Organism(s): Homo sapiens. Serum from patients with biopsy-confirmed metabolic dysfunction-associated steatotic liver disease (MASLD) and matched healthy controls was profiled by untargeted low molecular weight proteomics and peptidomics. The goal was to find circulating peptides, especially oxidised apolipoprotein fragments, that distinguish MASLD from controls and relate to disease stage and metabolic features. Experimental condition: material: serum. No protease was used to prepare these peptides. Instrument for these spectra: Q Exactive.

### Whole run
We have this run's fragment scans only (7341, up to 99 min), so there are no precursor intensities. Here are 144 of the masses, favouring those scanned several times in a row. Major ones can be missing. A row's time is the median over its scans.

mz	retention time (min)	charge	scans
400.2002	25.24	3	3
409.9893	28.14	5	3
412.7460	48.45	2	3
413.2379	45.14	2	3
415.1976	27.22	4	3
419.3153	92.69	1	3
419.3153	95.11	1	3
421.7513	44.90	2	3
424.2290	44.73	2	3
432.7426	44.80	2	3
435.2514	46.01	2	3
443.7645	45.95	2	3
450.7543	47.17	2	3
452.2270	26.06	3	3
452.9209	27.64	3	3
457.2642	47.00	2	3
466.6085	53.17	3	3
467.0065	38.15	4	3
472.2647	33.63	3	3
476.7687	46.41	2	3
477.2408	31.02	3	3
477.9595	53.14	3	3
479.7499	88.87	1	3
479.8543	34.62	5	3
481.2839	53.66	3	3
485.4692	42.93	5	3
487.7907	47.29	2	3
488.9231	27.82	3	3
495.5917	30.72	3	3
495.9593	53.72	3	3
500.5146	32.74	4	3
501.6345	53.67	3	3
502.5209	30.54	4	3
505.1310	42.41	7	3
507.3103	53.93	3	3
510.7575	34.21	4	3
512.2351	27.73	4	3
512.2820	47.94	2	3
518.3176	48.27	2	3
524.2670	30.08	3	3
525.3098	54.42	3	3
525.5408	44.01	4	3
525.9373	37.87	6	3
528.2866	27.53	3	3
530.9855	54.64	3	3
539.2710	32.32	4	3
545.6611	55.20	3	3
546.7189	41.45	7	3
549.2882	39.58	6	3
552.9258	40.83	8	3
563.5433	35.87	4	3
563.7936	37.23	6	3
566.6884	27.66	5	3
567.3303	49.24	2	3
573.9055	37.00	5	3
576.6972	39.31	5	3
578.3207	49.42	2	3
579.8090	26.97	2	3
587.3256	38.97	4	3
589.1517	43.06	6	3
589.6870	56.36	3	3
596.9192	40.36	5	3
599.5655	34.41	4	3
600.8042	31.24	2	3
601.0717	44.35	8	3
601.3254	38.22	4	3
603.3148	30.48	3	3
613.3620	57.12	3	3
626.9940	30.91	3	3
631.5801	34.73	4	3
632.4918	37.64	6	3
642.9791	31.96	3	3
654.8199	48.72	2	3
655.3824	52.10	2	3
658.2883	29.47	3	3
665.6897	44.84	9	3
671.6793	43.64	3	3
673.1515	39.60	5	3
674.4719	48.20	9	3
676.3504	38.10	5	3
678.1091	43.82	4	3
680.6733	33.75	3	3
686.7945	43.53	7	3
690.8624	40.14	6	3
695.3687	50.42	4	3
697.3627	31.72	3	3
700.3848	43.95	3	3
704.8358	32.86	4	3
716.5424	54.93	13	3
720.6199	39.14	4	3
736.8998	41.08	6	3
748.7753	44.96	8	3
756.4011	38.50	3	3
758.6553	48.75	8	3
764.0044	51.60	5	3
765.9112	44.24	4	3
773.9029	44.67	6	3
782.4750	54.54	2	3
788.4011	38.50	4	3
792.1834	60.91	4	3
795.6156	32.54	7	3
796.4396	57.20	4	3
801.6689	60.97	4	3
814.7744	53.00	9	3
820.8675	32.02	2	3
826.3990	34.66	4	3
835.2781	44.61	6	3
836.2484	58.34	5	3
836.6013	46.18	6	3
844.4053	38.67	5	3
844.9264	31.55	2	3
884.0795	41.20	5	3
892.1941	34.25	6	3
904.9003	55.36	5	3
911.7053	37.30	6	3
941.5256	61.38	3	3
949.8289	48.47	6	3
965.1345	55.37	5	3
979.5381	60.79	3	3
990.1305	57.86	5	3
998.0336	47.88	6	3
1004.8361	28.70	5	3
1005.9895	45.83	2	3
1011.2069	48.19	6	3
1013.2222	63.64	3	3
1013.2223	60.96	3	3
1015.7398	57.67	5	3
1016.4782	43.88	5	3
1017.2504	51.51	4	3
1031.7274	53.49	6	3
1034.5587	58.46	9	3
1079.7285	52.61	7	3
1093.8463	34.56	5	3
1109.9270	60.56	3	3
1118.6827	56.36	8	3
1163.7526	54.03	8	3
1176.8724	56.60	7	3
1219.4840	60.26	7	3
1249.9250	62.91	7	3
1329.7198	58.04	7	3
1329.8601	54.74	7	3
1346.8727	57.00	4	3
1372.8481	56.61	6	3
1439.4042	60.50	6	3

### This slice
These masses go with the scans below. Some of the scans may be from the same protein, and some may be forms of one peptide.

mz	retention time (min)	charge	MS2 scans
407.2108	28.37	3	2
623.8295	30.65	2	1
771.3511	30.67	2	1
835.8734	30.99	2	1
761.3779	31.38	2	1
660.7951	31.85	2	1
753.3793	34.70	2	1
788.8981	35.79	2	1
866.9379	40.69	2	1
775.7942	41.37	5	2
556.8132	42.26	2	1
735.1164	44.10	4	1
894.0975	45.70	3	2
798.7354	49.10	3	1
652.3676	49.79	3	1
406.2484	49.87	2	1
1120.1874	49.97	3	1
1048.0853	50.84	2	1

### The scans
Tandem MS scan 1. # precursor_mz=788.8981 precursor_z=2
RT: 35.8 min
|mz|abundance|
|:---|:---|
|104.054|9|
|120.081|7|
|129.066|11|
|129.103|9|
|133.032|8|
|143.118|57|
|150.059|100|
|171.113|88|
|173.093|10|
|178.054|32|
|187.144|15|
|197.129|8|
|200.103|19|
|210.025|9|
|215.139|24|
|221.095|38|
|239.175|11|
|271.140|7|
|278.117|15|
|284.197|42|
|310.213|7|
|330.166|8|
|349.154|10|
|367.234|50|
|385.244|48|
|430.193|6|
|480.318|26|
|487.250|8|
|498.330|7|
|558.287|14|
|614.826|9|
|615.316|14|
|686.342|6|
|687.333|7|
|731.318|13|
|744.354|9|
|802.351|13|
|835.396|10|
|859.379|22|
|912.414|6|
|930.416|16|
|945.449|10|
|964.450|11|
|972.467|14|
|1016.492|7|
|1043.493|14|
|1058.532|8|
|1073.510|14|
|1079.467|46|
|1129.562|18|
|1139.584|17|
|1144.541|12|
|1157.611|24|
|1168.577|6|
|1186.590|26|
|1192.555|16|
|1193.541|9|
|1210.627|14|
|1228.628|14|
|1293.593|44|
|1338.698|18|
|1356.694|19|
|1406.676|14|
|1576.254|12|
Candidate sequences:
- AVLTIDEKGTEAAGAM (confidence 99%)
Protein: Alpha-1-antitrypsin (SERPINA1, P01009)
Peak annotations: 150.059 [y1], 221.095 [y2], 278.117 [y3], 349.154 [y4], 835.396 [y9], 964.450 [y10], 1079.467 [y11], 1192.555 [y12], 1293.593 [y13], 1406.676 [y14], 171.113 [b2], 284.197 [b3], 385.244 [b4], 498.330 [b5], 1157.611 [b11], 1228.628 [b12], 614.826 [b12++], 1356.694 [b14], 367.234 [b4-H2O], 480.318 [b5-H2O], 1139.584 [b11-H2O], 1210.627 [b12-H2O], 1338.698 [b14-H2O], 143.118 [a2], 129.066 [internal-AG], 187.144 [internal-LT-CO], 197.129 [internal-LT-H2O], 200.103 [internal-AAG], 215.139 [internal-LT], 271.140 [internal-AAGA], 330.166 [internal-TID], 430.193 [internal-DEKG], 104.054 [Imm-M]

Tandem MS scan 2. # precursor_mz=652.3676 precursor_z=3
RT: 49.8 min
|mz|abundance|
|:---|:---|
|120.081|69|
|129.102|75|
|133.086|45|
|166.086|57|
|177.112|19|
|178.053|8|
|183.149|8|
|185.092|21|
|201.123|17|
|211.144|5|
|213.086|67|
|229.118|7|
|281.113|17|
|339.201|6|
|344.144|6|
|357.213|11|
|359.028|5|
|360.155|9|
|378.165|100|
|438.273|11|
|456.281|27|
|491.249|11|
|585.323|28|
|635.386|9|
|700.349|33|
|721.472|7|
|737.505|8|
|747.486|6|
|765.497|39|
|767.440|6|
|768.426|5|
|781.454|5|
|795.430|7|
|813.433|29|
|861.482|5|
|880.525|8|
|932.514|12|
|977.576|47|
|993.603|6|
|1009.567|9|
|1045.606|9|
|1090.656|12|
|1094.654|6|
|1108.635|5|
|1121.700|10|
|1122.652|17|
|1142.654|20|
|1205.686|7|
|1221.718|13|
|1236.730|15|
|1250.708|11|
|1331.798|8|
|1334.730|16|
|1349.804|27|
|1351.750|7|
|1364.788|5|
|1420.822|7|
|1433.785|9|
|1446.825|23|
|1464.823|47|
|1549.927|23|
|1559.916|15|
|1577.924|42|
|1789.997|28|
Candidate sequences:
- DLKVEDIPLARITLPDF (confidence 99%)
Protein: Apolipoprotein B-100 (APOB, P04114)
Peak annotations: 166.086 [y1], 281.113 [y2], 378.165 [y3], 491.249 [y4], 861.482 [y7], 932.514 [y8], 1045.606 [y9], 1142.654 [y10], 229.118 [b2], 357.213 [b3], 456.281 [b4], 585.323 [b5], 700.349 [b6], 813.433 [b7], 1250.708 [b11], 1577.924 [b14], 1789.997 [b16], 360.155 [y3-H2O], 339.201 [b3-H2O], 438.273 [b4-H2O], 795.430 [b7-H2O], 1446.825 [b13-H2O], 1559.916 [b14-H2O], 201.123 [a2], 1549.927 [a14], 183.149 [internal-IP-CO], 185.092 [internal-PD-CO], 211.144 [internal-IP], 213.086 [internal-PD], 344.144 [internal-VED], 120.081 [Imm-F]

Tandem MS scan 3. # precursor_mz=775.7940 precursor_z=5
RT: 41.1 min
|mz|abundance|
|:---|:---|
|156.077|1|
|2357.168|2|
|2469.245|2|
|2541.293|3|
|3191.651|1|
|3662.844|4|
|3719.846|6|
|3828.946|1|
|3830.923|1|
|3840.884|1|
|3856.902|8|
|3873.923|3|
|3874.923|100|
Candidate sequences: unknown

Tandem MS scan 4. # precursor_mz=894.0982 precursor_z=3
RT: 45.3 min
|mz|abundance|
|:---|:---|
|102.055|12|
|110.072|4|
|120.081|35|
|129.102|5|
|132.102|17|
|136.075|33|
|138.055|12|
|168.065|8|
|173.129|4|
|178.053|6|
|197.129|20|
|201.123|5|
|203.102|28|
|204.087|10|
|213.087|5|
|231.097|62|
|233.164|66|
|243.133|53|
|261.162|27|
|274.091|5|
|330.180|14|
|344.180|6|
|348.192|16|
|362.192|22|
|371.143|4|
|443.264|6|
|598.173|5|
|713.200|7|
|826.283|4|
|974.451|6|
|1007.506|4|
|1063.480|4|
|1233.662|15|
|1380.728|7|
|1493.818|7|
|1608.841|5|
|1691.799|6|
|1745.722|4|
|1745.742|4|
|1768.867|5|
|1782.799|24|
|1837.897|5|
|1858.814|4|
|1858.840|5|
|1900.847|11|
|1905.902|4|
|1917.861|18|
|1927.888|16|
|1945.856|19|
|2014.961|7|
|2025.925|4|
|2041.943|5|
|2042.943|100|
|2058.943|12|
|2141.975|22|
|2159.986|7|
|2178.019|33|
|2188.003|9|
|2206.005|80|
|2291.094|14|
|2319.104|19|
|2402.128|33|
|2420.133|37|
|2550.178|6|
Candidate sequences:
- FISLGEAC[Carbamidomethyl]KKVFLDC[Carbamidomethyl]C[Carbamidomethyl]NYITEL (confidence 99%)
Protein: Complement C3 (C3, P01024)
Peak annotations: 132.102 [y1], 362.192 [y3], 261.162 [b2], 348.192 [b3], 1233.662 [b11], 1380.728 [b12], 1493.818 [b13], 1608.841 [b14], 1768.867 [b15], 2042.943 [b17], 2206.005 [b18], 2319.104 [b19], 2420.133 [b20], 243.133 [y2-H2O], 344.180 [y3-H2O], 330.180 [b3-H2O], 443.264 [b4-H2O], 2025.925 [b17-NH3], 2188.003 [b18-H2O], 2402.128 [b20-H2O], 233.164 [a2], 2014.961 [a17], 2178.019 [a18], 2291.094 [a19], 173.129 [internal-IS-CO], 201.123 [internal-IS], 203.102 [internal-TE-CO], 213.087 [internal-TE-H2O], 231.097 [internal-TE], 598.173 [internal-C[Carbamidomethyl]C[Carbamidomethyl]NY], 102.055 [Imm-E], 120.081 [Imm-F], 136.075 [Imm-Y]

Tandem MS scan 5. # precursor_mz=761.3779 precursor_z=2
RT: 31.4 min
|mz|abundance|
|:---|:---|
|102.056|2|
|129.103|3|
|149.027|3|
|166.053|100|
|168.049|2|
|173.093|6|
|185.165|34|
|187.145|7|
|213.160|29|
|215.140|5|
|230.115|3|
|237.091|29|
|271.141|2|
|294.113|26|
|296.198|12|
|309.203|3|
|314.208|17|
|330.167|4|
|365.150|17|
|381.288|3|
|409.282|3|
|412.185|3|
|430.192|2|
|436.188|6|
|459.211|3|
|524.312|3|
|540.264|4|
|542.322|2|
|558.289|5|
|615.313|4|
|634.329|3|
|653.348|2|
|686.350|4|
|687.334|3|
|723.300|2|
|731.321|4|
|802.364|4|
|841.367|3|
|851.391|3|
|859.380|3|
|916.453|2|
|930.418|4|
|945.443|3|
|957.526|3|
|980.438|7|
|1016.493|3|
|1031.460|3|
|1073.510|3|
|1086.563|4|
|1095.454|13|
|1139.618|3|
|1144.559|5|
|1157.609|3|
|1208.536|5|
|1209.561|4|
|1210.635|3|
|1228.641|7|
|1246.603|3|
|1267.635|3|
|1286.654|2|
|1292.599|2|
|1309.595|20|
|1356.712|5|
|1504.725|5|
Candidate sequences:
- VLTIDEKGTEAAGAM[Oxidation] (confidence 99%)
Protein: Alpha-1-antitrypsin (SERPINA1, P01009)
Peak annotations: 166.053 [y1], 237.091 [y2], 294.113 [y3], 365.150 [y4], 436.188 [y5], 723.300 [y8], 851.391 [y9], 980.438 [y10], 1095.454 [y11], 1208.536 [y12], 1309.595 [y13], 213.160 [b2], 314.208 [b3], 542.322 [b5], 957.526 [b9], 1086.563 [b10], 1157.609 [b11], 1228.641 [b12], 1356.712 [b14], 173.093 [y2-CH4SO], 230.115 [y3-CH4SO], 1031.460 [y11-CH4SO], 296.198 [b3-H2O], 409.282 [b4-H2O], 524.312 [b5-H2O], 653.348 [b6-H2O], 1210.635 [b12-H2O], 634.329 [b13-H2O++], 185.165 [a2], 187.145 [internal-LT-CO], 215.140 [internal-LT], 271.141 [internal-AAGA], 330.167 [internal-TID], 430.192 [internal-DEKG], 459.211 [internal-TIDE], 102.056 [Imm-E]

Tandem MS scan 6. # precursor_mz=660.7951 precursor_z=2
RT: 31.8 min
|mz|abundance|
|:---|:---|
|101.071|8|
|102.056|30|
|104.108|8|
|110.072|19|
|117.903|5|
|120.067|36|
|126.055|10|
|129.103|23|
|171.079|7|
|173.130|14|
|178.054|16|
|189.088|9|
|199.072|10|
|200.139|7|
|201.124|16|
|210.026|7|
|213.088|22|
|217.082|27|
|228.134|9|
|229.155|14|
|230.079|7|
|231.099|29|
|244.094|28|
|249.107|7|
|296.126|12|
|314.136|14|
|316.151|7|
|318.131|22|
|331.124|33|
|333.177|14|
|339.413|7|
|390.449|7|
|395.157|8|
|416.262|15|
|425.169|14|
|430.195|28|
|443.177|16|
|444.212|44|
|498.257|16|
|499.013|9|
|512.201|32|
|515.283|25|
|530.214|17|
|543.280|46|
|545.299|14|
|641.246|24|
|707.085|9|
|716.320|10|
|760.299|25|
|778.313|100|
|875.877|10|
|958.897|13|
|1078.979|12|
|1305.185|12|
Candidate sequences:
- LSDQVPDTESET (confidence 99%)
Protein: Complement C3 (C3, P01024)
Peak annotations: 120.067 [y1], 249.107 [y2], 778.313 [y7], 201.124 [b2], 316.151 [b3], 444.212 [b4], 543.280 [b5], 102.056 [y1-H2O], 231.099 [y2-H2O], 318.131 [y3-H2O], 760.299 [y7-H2O], 173.130 [a2], 515.283 [a5], 296.126 [internal-PDT-H2O], 314.136 [internal-PDT], 331.124 [internal-SDQ], 430.195 [internal-SDQV], 443.177 [internal-PDTE], 530.214 [internal-PDTES], 101.071 [Imm-Q]

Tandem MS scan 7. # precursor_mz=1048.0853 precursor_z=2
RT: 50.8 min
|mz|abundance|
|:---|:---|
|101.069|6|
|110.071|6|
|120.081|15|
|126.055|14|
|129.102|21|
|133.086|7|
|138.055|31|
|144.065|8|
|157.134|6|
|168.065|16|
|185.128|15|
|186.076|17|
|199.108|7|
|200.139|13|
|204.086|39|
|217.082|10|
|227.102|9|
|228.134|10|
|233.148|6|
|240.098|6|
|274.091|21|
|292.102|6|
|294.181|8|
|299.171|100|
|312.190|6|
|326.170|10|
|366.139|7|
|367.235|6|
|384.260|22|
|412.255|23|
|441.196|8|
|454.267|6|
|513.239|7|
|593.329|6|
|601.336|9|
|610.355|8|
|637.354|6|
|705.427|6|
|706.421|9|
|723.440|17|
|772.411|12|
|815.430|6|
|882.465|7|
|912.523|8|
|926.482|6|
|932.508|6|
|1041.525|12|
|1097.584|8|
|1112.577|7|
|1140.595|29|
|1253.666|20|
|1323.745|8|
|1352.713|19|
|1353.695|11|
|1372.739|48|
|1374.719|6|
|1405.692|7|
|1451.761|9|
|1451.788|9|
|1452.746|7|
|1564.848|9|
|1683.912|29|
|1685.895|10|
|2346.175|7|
Candidate sequences:
- ALNLPTLPEVKFPEVDVLT (confidence 90%)
Protein: Apolipoprotein B-100 (APOB, P04114)
Peak annotations: 233.148 [y2], 772.411 [y7], 1372.739 [y12], 1683.912 [y15], 185.128 [b2], 299.171 [b3], 412.255 [b4], 610.355 [b6], 723.440 [b7], 593.329 [b6-NH3], 705.427 [b7-H2O], 706.421 [b7-NH3], 932.508 [b9-NH3], 157.134 [a2], 384.260 [a4], 294.181 [internal-LPT-H2O], 312.190 [internal-LPT], 326.170 [internal-PEV], 441.196 [internal-PEVD], 454.267 [internal-PEVK], 601.336 [internal-PEVKF], 637.354 [internal-PTLPEV], 120.081 [Imm-F]

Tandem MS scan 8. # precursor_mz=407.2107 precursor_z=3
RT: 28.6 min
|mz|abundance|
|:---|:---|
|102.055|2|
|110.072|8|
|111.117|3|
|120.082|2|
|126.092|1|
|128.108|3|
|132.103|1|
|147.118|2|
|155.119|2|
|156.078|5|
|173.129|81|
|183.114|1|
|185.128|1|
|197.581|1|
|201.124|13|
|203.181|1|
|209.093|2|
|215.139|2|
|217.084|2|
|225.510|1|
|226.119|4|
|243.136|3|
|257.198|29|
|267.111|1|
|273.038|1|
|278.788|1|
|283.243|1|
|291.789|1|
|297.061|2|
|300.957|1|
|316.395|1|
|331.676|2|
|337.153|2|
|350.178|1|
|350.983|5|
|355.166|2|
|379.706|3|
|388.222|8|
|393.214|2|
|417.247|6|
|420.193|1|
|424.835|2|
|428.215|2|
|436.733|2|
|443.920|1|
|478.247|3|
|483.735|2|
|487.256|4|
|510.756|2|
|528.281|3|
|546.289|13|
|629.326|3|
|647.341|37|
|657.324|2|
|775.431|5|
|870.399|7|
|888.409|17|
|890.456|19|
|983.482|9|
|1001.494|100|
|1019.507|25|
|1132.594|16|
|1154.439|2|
Candidate sequences:
- SLEDKTEREL (confidence 99%)
Protein: Prothrombin (F2, P00734)
Peak annotations: 132.103 [y1], 417.247 [y3], 546.289 [y4], 647.341 [y5], 775.431 [y6], 388.222 [y6++], 890.456 [y7], 1019.507 [y8], 1132.594 [y9], 201.124 [b2], 243.136 [y2-H2O], 528.281 [y4-H2O], 629.326 [y5-H2O], 379.706 [y6-NH3++], 436.733 [y7-H2O++], 1001.494 [y8-H2O], 183.114 [b2-H2O], 173.129 [a2], 102.055 [Imm-E]

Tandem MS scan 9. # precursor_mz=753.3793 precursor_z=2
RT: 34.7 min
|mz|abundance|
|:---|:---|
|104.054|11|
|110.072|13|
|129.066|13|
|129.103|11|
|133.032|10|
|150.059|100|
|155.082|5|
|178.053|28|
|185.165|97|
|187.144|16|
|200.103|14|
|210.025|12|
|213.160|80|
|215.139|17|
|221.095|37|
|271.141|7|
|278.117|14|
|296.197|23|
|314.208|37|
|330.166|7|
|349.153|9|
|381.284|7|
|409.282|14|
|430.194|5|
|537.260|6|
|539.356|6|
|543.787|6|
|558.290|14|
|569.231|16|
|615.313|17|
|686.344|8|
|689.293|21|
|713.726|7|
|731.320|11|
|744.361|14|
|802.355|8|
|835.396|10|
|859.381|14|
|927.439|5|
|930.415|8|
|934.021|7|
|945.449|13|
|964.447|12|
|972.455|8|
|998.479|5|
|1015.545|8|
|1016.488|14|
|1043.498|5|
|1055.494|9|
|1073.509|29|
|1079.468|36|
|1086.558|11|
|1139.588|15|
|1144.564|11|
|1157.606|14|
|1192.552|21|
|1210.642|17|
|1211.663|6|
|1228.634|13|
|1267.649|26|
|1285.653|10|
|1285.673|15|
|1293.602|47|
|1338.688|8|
Against scan 5, the neutral mass is about 16.00 Da lighter. Shared peaks include scan 5's b2, b3, b10, b11 and b12. Moved by the same mass: scan 5's y1 to 150.059, y2 to 221.095, y3 to 278.117, y4 to 349.153, y9 to 835.396.
Candidate sequences:
- VLTIDEKGTEAAGAM (confidence 99%)
Protein: Alpha-1-antitrypsin (SERPINA1, P01009)
Peak annotations: 150.059 [y1], 221.095 [y2], 278.117 [y3], 349.153 [y4], 835.396 [y9], 964.447 [y10], 1079.468 [y11], 1192.552 [y12], 1293.602 [y13], 213.160 [b2], 314.208 [b3], 1086.558 [b10], 543.787 [b10++], 1157.606 [b11], 1228.634 [b12], 1285.673 [b13], 689.293 [y8-H2O], 296.197 [b3-H2O], 409.282 [b4-H2O], 1139.588 [b11-H2O], 1210.642 [b12-H2O], 1267.649 [b13-H2O], 1338.688 [b14-H2O], 185.165 [a2], 129.066 [internal-AG], 187.144 [internal-LT-CO], 200.103 [internal-AAG], 215.139 [internal-LT], 271.141 [internal-AAGA], 330.166 [internal-TID], 430.194 [internal-DEKG], 104.054 [Imm-M]

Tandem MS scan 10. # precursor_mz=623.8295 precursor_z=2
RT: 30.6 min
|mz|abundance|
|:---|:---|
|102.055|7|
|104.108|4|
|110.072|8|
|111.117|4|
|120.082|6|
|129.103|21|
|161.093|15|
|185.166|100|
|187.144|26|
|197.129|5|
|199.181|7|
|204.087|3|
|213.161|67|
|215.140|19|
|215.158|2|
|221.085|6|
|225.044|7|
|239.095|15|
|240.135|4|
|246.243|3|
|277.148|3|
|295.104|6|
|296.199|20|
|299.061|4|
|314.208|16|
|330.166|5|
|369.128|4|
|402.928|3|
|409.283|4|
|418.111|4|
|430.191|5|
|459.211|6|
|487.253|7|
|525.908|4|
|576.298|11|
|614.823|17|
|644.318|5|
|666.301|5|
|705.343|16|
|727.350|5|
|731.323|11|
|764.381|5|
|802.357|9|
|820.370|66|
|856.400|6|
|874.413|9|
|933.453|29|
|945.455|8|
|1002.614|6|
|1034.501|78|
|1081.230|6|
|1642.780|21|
Compared with scan 9, the neutral mass is about 259.10 Da lighter. The peaks in common include scan 9's b2 and b3. Moved by the same mass: scan 9's y9 to 576.298 (y6 here), y10 to 705.343 (y7 here), y11 to 820.370 (y8 here), y12 to 933.453 (y9 here), y13 to 1034.501 (y10 here).
Candidate sequences:
- VLTIDEKGTEAA (confidence 99%)
Protein: Alpha-1-antitrypsin (SERPINA1, P01009)
Peak annotations: 161.093 [y2], 576.298 [y6], 705.343 [y7], 820.370 [y8], 933.453 [y9], 1034.501 [y10], 213.161 [b2], 314.208 [b3], 430.191 [y5-H2O], 802.357 [y8-H2O], 296.199 [b3-H2O], 409.283 [b4-H2O], 185.166 [a2], 614.823 [p-H2O++], 187.144 [internal-LT-CO], 197.129 [internal-LT-H2O], 215.140 [internal-LT], 330.166 [internal-TID], 459.211 [internal-TIDE], 102.055 [Imm-E]

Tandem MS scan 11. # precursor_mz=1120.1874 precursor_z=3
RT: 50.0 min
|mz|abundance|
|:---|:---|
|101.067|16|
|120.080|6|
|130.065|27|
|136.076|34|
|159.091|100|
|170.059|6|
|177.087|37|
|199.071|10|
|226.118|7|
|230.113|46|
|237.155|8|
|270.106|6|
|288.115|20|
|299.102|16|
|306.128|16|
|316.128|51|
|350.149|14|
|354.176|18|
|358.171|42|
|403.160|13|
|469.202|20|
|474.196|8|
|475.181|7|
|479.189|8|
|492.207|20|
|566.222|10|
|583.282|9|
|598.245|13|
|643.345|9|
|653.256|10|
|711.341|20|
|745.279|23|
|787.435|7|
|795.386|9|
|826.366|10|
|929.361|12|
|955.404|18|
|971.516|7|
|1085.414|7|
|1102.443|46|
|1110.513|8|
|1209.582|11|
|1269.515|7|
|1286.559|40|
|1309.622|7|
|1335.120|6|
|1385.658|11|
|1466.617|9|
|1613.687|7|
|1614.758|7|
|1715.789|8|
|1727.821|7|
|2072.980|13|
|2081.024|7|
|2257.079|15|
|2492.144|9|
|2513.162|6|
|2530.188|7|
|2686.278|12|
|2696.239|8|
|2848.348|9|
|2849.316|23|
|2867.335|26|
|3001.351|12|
Candidate sequences: no peptide assigned

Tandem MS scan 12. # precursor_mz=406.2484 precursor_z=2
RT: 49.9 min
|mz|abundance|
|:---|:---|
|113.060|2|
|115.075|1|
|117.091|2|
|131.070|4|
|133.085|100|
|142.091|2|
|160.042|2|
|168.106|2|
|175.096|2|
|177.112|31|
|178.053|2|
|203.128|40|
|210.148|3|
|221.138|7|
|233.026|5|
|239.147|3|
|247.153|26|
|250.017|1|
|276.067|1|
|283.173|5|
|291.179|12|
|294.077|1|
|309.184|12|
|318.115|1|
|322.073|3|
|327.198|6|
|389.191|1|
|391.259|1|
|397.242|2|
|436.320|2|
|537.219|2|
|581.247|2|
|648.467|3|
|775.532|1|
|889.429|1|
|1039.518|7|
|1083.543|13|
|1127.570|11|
Candidate sequences: no reliable match

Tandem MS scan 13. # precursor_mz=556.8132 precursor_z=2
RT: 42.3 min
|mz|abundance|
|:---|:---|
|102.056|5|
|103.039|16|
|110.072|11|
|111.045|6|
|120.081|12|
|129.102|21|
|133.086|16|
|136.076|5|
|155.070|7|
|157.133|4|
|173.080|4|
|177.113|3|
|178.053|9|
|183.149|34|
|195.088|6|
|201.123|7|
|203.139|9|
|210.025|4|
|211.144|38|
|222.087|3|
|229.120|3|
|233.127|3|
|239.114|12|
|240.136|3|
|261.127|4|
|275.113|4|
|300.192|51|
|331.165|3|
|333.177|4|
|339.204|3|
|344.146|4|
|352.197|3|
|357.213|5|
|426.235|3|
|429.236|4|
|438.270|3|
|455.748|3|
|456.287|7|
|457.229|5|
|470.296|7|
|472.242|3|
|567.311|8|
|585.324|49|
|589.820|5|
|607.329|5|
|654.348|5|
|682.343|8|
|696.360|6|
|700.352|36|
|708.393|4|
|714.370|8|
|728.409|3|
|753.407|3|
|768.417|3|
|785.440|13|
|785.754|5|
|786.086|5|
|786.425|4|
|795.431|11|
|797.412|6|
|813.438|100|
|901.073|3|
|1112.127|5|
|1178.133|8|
Against scan 2, the neutral mass is about 842.47 Da lighter. The peaks in common include scan 2's b2, b3, b4, b5, b6 and b7. Moved by the same mass: that scan's y9 to 203.139 (y2 here), y10 to 300.192 (y3 here).
Candidate sequences:
- DLKVEDIPLA (confidence 98%)
Protein: Apolipoprotein B-100 (APOB, P04114)
Peak annotations: 203.139 [y2], 300.192 [y3], 229.120 [b2], 357.213 [b3], 456.287 [b4], 585.324 [b5], 700.352 [b6], 813.438 [b7], 455.748 [b8++], 339.204 [b3-H2O], 438.270 [b4-H2O], 567.311 [b5-H2O], 682.343 [b6-H2O], 795.431 [b7-H2O], 201.123 [a2], 785.440 [a7], 183.149 [internal-IP-CO], 211.144 [internal-IP], 344.146 [internal-VED], 457.229 [internal-VEDI], 470.296 [internal-LKVE], 472.242 [internal-KVED], 102.056 [Imm-E]

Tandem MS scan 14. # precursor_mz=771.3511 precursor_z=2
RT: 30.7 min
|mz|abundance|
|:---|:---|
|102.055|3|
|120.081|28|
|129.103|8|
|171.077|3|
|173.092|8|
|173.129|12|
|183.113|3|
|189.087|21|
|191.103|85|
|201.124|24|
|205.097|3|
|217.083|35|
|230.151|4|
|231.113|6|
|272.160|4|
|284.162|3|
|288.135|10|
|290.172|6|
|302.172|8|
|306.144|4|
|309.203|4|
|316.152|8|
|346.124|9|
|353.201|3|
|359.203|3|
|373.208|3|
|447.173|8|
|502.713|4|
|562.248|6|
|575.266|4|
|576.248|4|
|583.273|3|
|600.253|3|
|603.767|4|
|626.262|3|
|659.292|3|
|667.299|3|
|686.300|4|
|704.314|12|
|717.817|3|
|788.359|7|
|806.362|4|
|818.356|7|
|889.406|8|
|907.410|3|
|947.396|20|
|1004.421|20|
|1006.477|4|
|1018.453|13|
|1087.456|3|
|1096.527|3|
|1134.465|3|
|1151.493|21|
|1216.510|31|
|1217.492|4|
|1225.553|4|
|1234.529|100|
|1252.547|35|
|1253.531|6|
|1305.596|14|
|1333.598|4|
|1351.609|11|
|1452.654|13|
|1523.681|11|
Candidate sequences:
- SEETKENEGFTVTA (confidence 99%)
Protein: Complement C3 (C3, P01024)
Peak annotations: 191.103 [y2], 290.172 [y3], 217.083 [b2], 346.124 [b3], 447.173 [b4], 575.266 [b5], 704.314 [b6], 818.356 [b7], 947.396 [b8], 1004.421 [b9], 502.713 [b9++], 1151.493 [b10], 576.248 [b10++], 1252.547 [b11], 1351.609 [b12], 1452.654 [b13], 173.092 [y2-H2O], 272.160 [y3-H2O], 373.208 [y4-H2O], 686.300 [b6-H2O], 1134.465 [b10-NH3], 1234.529 [b11-H2O], 1333.598 [b12-H2O], 667.299 [b12-H2O++], 189.087 [a2], 173.129 [internal-TV-CO], 183.113 [internal-TV-H2O], 201.124 [internal-TV], 205.097 [internal-GF], 230.151 [internal-TK], 284.162 [internal-TVT-H2O], 288.135 [internal-GFT-H2O], 302.172 [internal-TVT], 306.144 [internal-GFT], 102.055 [Imm-E], 120.081 [Imm-F]

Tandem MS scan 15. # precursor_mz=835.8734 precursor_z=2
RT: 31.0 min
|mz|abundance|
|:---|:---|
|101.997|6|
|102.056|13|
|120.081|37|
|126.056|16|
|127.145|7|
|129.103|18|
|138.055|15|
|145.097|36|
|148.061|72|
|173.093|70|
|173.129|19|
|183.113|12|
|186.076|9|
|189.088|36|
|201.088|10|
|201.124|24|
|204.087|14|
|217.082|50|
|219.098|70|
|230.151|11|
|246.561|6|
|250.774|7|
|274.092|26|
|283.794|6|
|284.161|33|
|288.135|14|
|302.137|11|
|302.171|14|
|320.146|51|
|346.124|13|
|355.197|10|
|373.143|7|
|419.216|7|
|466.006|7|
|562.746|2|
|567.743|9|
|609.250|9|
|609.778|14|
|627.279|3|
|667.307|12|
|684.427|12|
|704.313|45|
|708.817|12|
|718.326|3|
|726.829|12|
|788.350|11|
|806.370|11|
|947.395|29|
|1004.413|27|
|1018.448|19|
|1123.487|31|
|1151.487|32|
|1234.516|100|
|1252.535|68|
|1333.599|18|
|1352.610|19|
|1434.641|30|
Relative to scan 14, the neutral mass is about 129.04 Da heavier. The peaks in common include scan 14's b2, b3, b6, b8, b9, b10 and b11. Moved by the same mass: that scan's y2 to 320.146 (y3 here), y3 to 419.216 (y4 here).
Candidate sequences:
- SEETKENEGFTVTAE (confidence 99%)
Protein: Complement C3 (C3, P01024)
Peak annotations: 148.061 [y1], 219.098 [y2], 320.146 [y3], 419.216 [y4], 217.082 [b2], 346.124 [b3], 704.313 [b6], 947.395 [b8], 1004.413 [b9], 1151.487 [b10], 1252.535 [b11], 726.829 [b13++], 201.088 [y2-H2O], 302.137 [y3-H2O], 1234.516 [b11-H2O], 1333.599 [b12-H2O], 667.307 [b12-H2O++], 1434.641 [b13-H2O], 189.088 [a2], 1123.487 [a10], 145.097 [internal-TA-CO], 173.093 [internal-TA], 173.129 [internal-TV-CO], 183.113 [internal-TV-H2O], 201.124 [internal-TV], 230.151 [internal-TK], 284.161 [internal-TVT-H2O], 302.171 [internal-TVT], 102.056 [Imm-E], 120.081 [Imm-F]

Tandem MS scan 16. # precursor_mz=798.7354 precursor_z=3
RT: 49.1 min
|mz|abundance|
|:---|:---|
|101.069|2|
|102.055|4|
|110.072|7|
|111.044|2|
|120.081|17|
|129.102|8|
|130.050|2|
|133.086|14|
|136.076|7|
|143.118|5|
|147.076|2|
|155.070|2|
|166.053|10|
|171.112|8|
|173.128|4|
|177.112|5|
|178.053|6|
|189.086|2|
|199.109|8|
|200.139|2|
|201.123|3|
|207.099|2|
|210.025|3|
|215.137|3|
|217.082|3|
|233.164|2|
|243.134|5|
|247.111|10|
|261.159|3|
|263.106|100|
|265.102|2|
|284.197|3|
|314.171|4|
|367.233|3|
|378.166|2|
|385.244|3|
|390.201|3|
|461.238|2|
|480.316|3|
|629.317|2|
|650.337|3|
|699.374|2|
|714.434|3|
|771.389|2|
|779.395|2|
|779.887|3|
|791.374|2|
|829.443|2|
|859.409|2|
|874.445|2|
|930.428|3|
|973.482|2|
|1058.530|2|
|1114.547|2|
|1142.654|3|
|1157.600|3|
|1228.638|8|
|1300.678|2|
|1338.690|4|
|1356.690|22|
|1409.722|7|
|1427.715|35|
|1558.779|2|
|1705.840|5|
Relative to scan 1, the neutral mass is about 817.40 Da heavier. The peaks in common include scan 1's b2, b3, b4, b11, b12 and b14.
Candidate sequences:
- AVLTIDEKGTEAAGAMFLEAIPM[Oxidation] (confidence 99%)
Protein: Alpha-1-antitrypsin (SERPINA1, P01009)
Peak annotations: 166.053 [y1], 263.106 [y2], 171.112 [b2], 284.197 [b3], 385.244 [b4], 1157.600 [b11], 1228.638 [b12], 650.337 [b13++], 1356.690 [b14], 1558.779 [b16], 779.887 [b16++], 1705.840 [b17], 199.109 [y2-CH4SO], 367.233 [b4-H2O], 480.316 [b5-H2O], 1338.690 [b14-H2O], 1409.722 [b15-H2O], 143.118 [a2], 215.137 [internal-LT], 233.164 [internal-FL-CO], 243.134 [internal-LE], 261.159 [internal-FL], 314.171 [internal-LEA], 390.201 [internal-FLE], 461.238 [internal-FLEA], 102.055 [Imm-E], 120.081 [Imm-F]

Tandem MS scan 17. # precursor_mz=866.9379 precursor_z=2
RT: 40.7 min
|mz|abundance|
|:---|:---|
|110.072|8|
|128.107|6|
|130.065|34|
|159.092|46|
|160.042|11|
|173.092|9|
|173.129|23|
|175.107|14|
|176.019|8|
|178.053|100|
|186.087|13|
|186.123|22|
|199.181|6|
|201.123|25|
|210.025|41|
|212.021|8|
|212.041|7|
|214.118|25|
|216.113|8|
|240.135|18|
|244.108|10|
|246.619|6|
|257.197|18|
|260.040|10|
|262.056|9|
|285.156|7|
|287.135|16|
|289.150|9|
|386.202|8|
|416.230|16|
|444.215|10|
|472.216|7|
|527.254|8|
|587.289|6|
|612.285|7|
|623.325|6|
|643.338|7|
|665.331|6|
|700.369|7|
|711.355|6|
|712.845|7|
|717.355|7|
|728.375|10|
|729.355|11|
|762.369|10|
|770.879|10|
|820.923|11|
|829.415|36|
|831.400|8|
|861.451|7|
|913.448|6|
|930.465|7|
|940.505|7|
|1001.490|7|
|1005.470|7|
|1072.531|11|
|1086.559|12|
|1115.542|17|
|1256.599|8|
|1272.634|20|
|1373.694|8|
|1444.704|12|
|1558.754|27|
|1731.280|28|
Candidate sequences:
- VTGWGNLKETWTANVG (confidence 99%)
Protein: Prothrombin (F2, P00734)
Peak annotations: 175.107 [y2], 289.150 [y3], 201.123 [b2], 728.375 [b7], 1086.559 [b10], 1272.634 [b11], 1373.694 [b12], 1444.704 [b13], 1558.754 [b14], 829.415 [b15++], 444.215 [y5-NH3], 729.355 [y13-H2O++], 240.135 [b3-H2O], 711.355 [b7-NH3], 770.879 [b14-H2O++], 820.923 [b15-NH3++], 173.129 [a2], 285.156 [internal-GNL], 287.135 [internal-TAN], 386.202 [internal-TANV], 159.092 [Imm-W]

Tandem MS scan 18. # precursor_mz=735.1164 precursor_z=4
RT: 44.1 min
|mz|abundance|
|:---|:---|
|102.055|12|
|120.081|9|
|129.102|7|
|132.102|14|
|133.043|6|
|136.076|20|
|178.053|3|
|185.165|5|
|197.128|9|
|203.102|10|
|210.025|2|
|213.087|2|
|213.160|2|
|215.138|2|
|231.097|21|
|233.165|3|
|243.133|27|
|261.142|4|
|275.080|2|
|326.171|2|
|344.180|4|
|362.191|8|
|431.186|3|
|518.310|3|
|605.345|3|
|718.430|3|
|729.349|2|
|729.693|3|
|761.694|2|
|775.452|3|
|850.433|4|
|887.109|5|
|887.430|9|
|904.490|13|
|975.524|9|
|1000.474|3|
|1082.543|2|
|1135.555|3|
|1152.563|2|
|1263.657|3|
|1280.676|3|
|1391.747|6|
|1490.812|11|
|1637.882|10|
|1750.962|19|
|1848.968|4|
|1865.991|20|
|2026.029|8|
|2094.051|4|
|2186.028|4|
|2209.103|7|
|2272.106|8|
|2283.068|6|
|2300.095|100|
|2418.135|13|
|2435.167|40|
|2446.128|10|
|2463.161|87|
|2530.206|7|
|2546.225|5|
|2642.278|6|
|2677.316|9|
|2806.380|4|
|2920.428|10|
Against scan 4, the neutral mass is about 257.16 Da heavier. Recurring here: scan 4's y1 and y3. Shifted by that mass: that scan's b3 to 605.345 (b5 here), b11 to 1490.812 (b13 here), b12 to 1637.882 (b14 here), b13 to 1750.962 (b15 here), b14 to 1865.991 (b16 here).
Candidate sequences:
- TRFISLGEAC[Carbamidomethyl]KKVFLDC[Carbamidomethyl]C[Carbamidomethyl]NYITEL (confidence 99%)
Protein: Complement C3 (C3, P01024)
Peak annotations: 132.102 [y1], 261.142 [y2], 362.191 [y3], 518.310 [b4], 605.345 [b5], 718.430 [b6], 775.452 [b7], 904.490 [b8], 975.524 [b9], 1135.555 [b10], 1263.657 [b11], 1391.747 [b12], 1490.812 [b13], 1637.882 [b14], 1750.962 [b15], 1865.991 [b16], 2026.029 [b17], 2186.028 [b18], 729.349 [b18+++], 2300.095 [b19], 2463.161 [b20], 2677.316 [b22], 243.133 [y2-H2O], 344.180 [y3-H2O], 1848.968 [b16-NH3], 2283.068 [b19-NH3], 2446.128 [b20-NH3], 2272.106 [a19], 2435.167 [a20], 197.128 [internal-IT-H2O], 203.102 [internal-TE-CO], 213.087 [internal-TE-H2O], 215.138 [internal-IT], 231.097 [internal-TE], 275.080 [internal-C[Carbamidomethyl]N], 102.055 [Imm-E], 120.081 [Imm-F], 133.043 [Imm-C(cam)], 136.076 [Imm-Y]

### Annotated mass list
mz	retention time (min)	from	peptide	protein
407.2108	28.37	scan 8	SLEDKTEREL	F2
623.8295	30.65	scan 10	VLTIDEKGTEAA	SERPINA1
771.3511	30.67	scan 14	SEETKENEGFTVTA	C3
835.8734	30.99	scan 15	SEETKENEGFTVTAE	C3
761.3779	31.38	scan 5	VLTIDEKGTEAAGAM[Oxidation]	SERPINA1
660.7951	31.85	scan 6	LSDQVPDTESET	C3
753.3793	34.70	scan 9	VLTIDEKGTEAAGAM	SERPINA1
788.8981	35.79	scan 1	AVLTIDEKGTEAAGAM	SERPINA1
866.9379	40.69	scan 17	VTGWGNLKETWTANVG	F2
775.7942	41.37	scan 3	unassigned	-
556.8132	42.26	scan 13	DLKVEDIPLA	APOB
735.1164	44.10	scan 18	TRFISLGEAC[Carbamidomethyl]KKVFLDC[Carbamidomethyl]C[Carbamidomethyl]NYITEL	C3
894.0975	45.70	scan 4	FISLGEAC[Carbamidomethyl]KKVFLDC[Carbamidomethyl]C[Carbamidomethyl]NYITEL	C3
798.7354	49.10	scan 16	AVLTIDEKGTEAAGAMFLEAIPM[Oxidation]	SERPINA1
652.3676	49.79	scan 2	DLKVEDIPLARITLPDF	APOB
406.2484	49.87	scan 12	unassigned	-
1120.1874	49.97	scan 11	unassigned	-
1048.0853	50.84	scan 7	ALNLPTLPEVKFPEVDVLT	APOB

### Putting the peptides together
- Scans 1, 5, 9, 10 and 16: 4 peptides of Alpha-1-antitrypsin (SERPINA1, P01009). These scans cover residues 360-382 of its 418 residues.
- Scans 2, 7 and 13: 3 peptides of Apolipoprotein B-100 (APOB, P04114). These scans cover residues 2695-2711 and 3780-3798 of its 4563 residues.
- Scans 4, 6, 14, 15 and 18: 5 peptides of Complement C3 (C3, P01024). These scans cover residues 711-734, 967-978 and 1321-1335 of its 1663 residues.
- Scans 8 and 17: 2 peptides of Prothrombin (F2, P00734). These scans cover residues 346-355 and 501-516 of its 622 residues.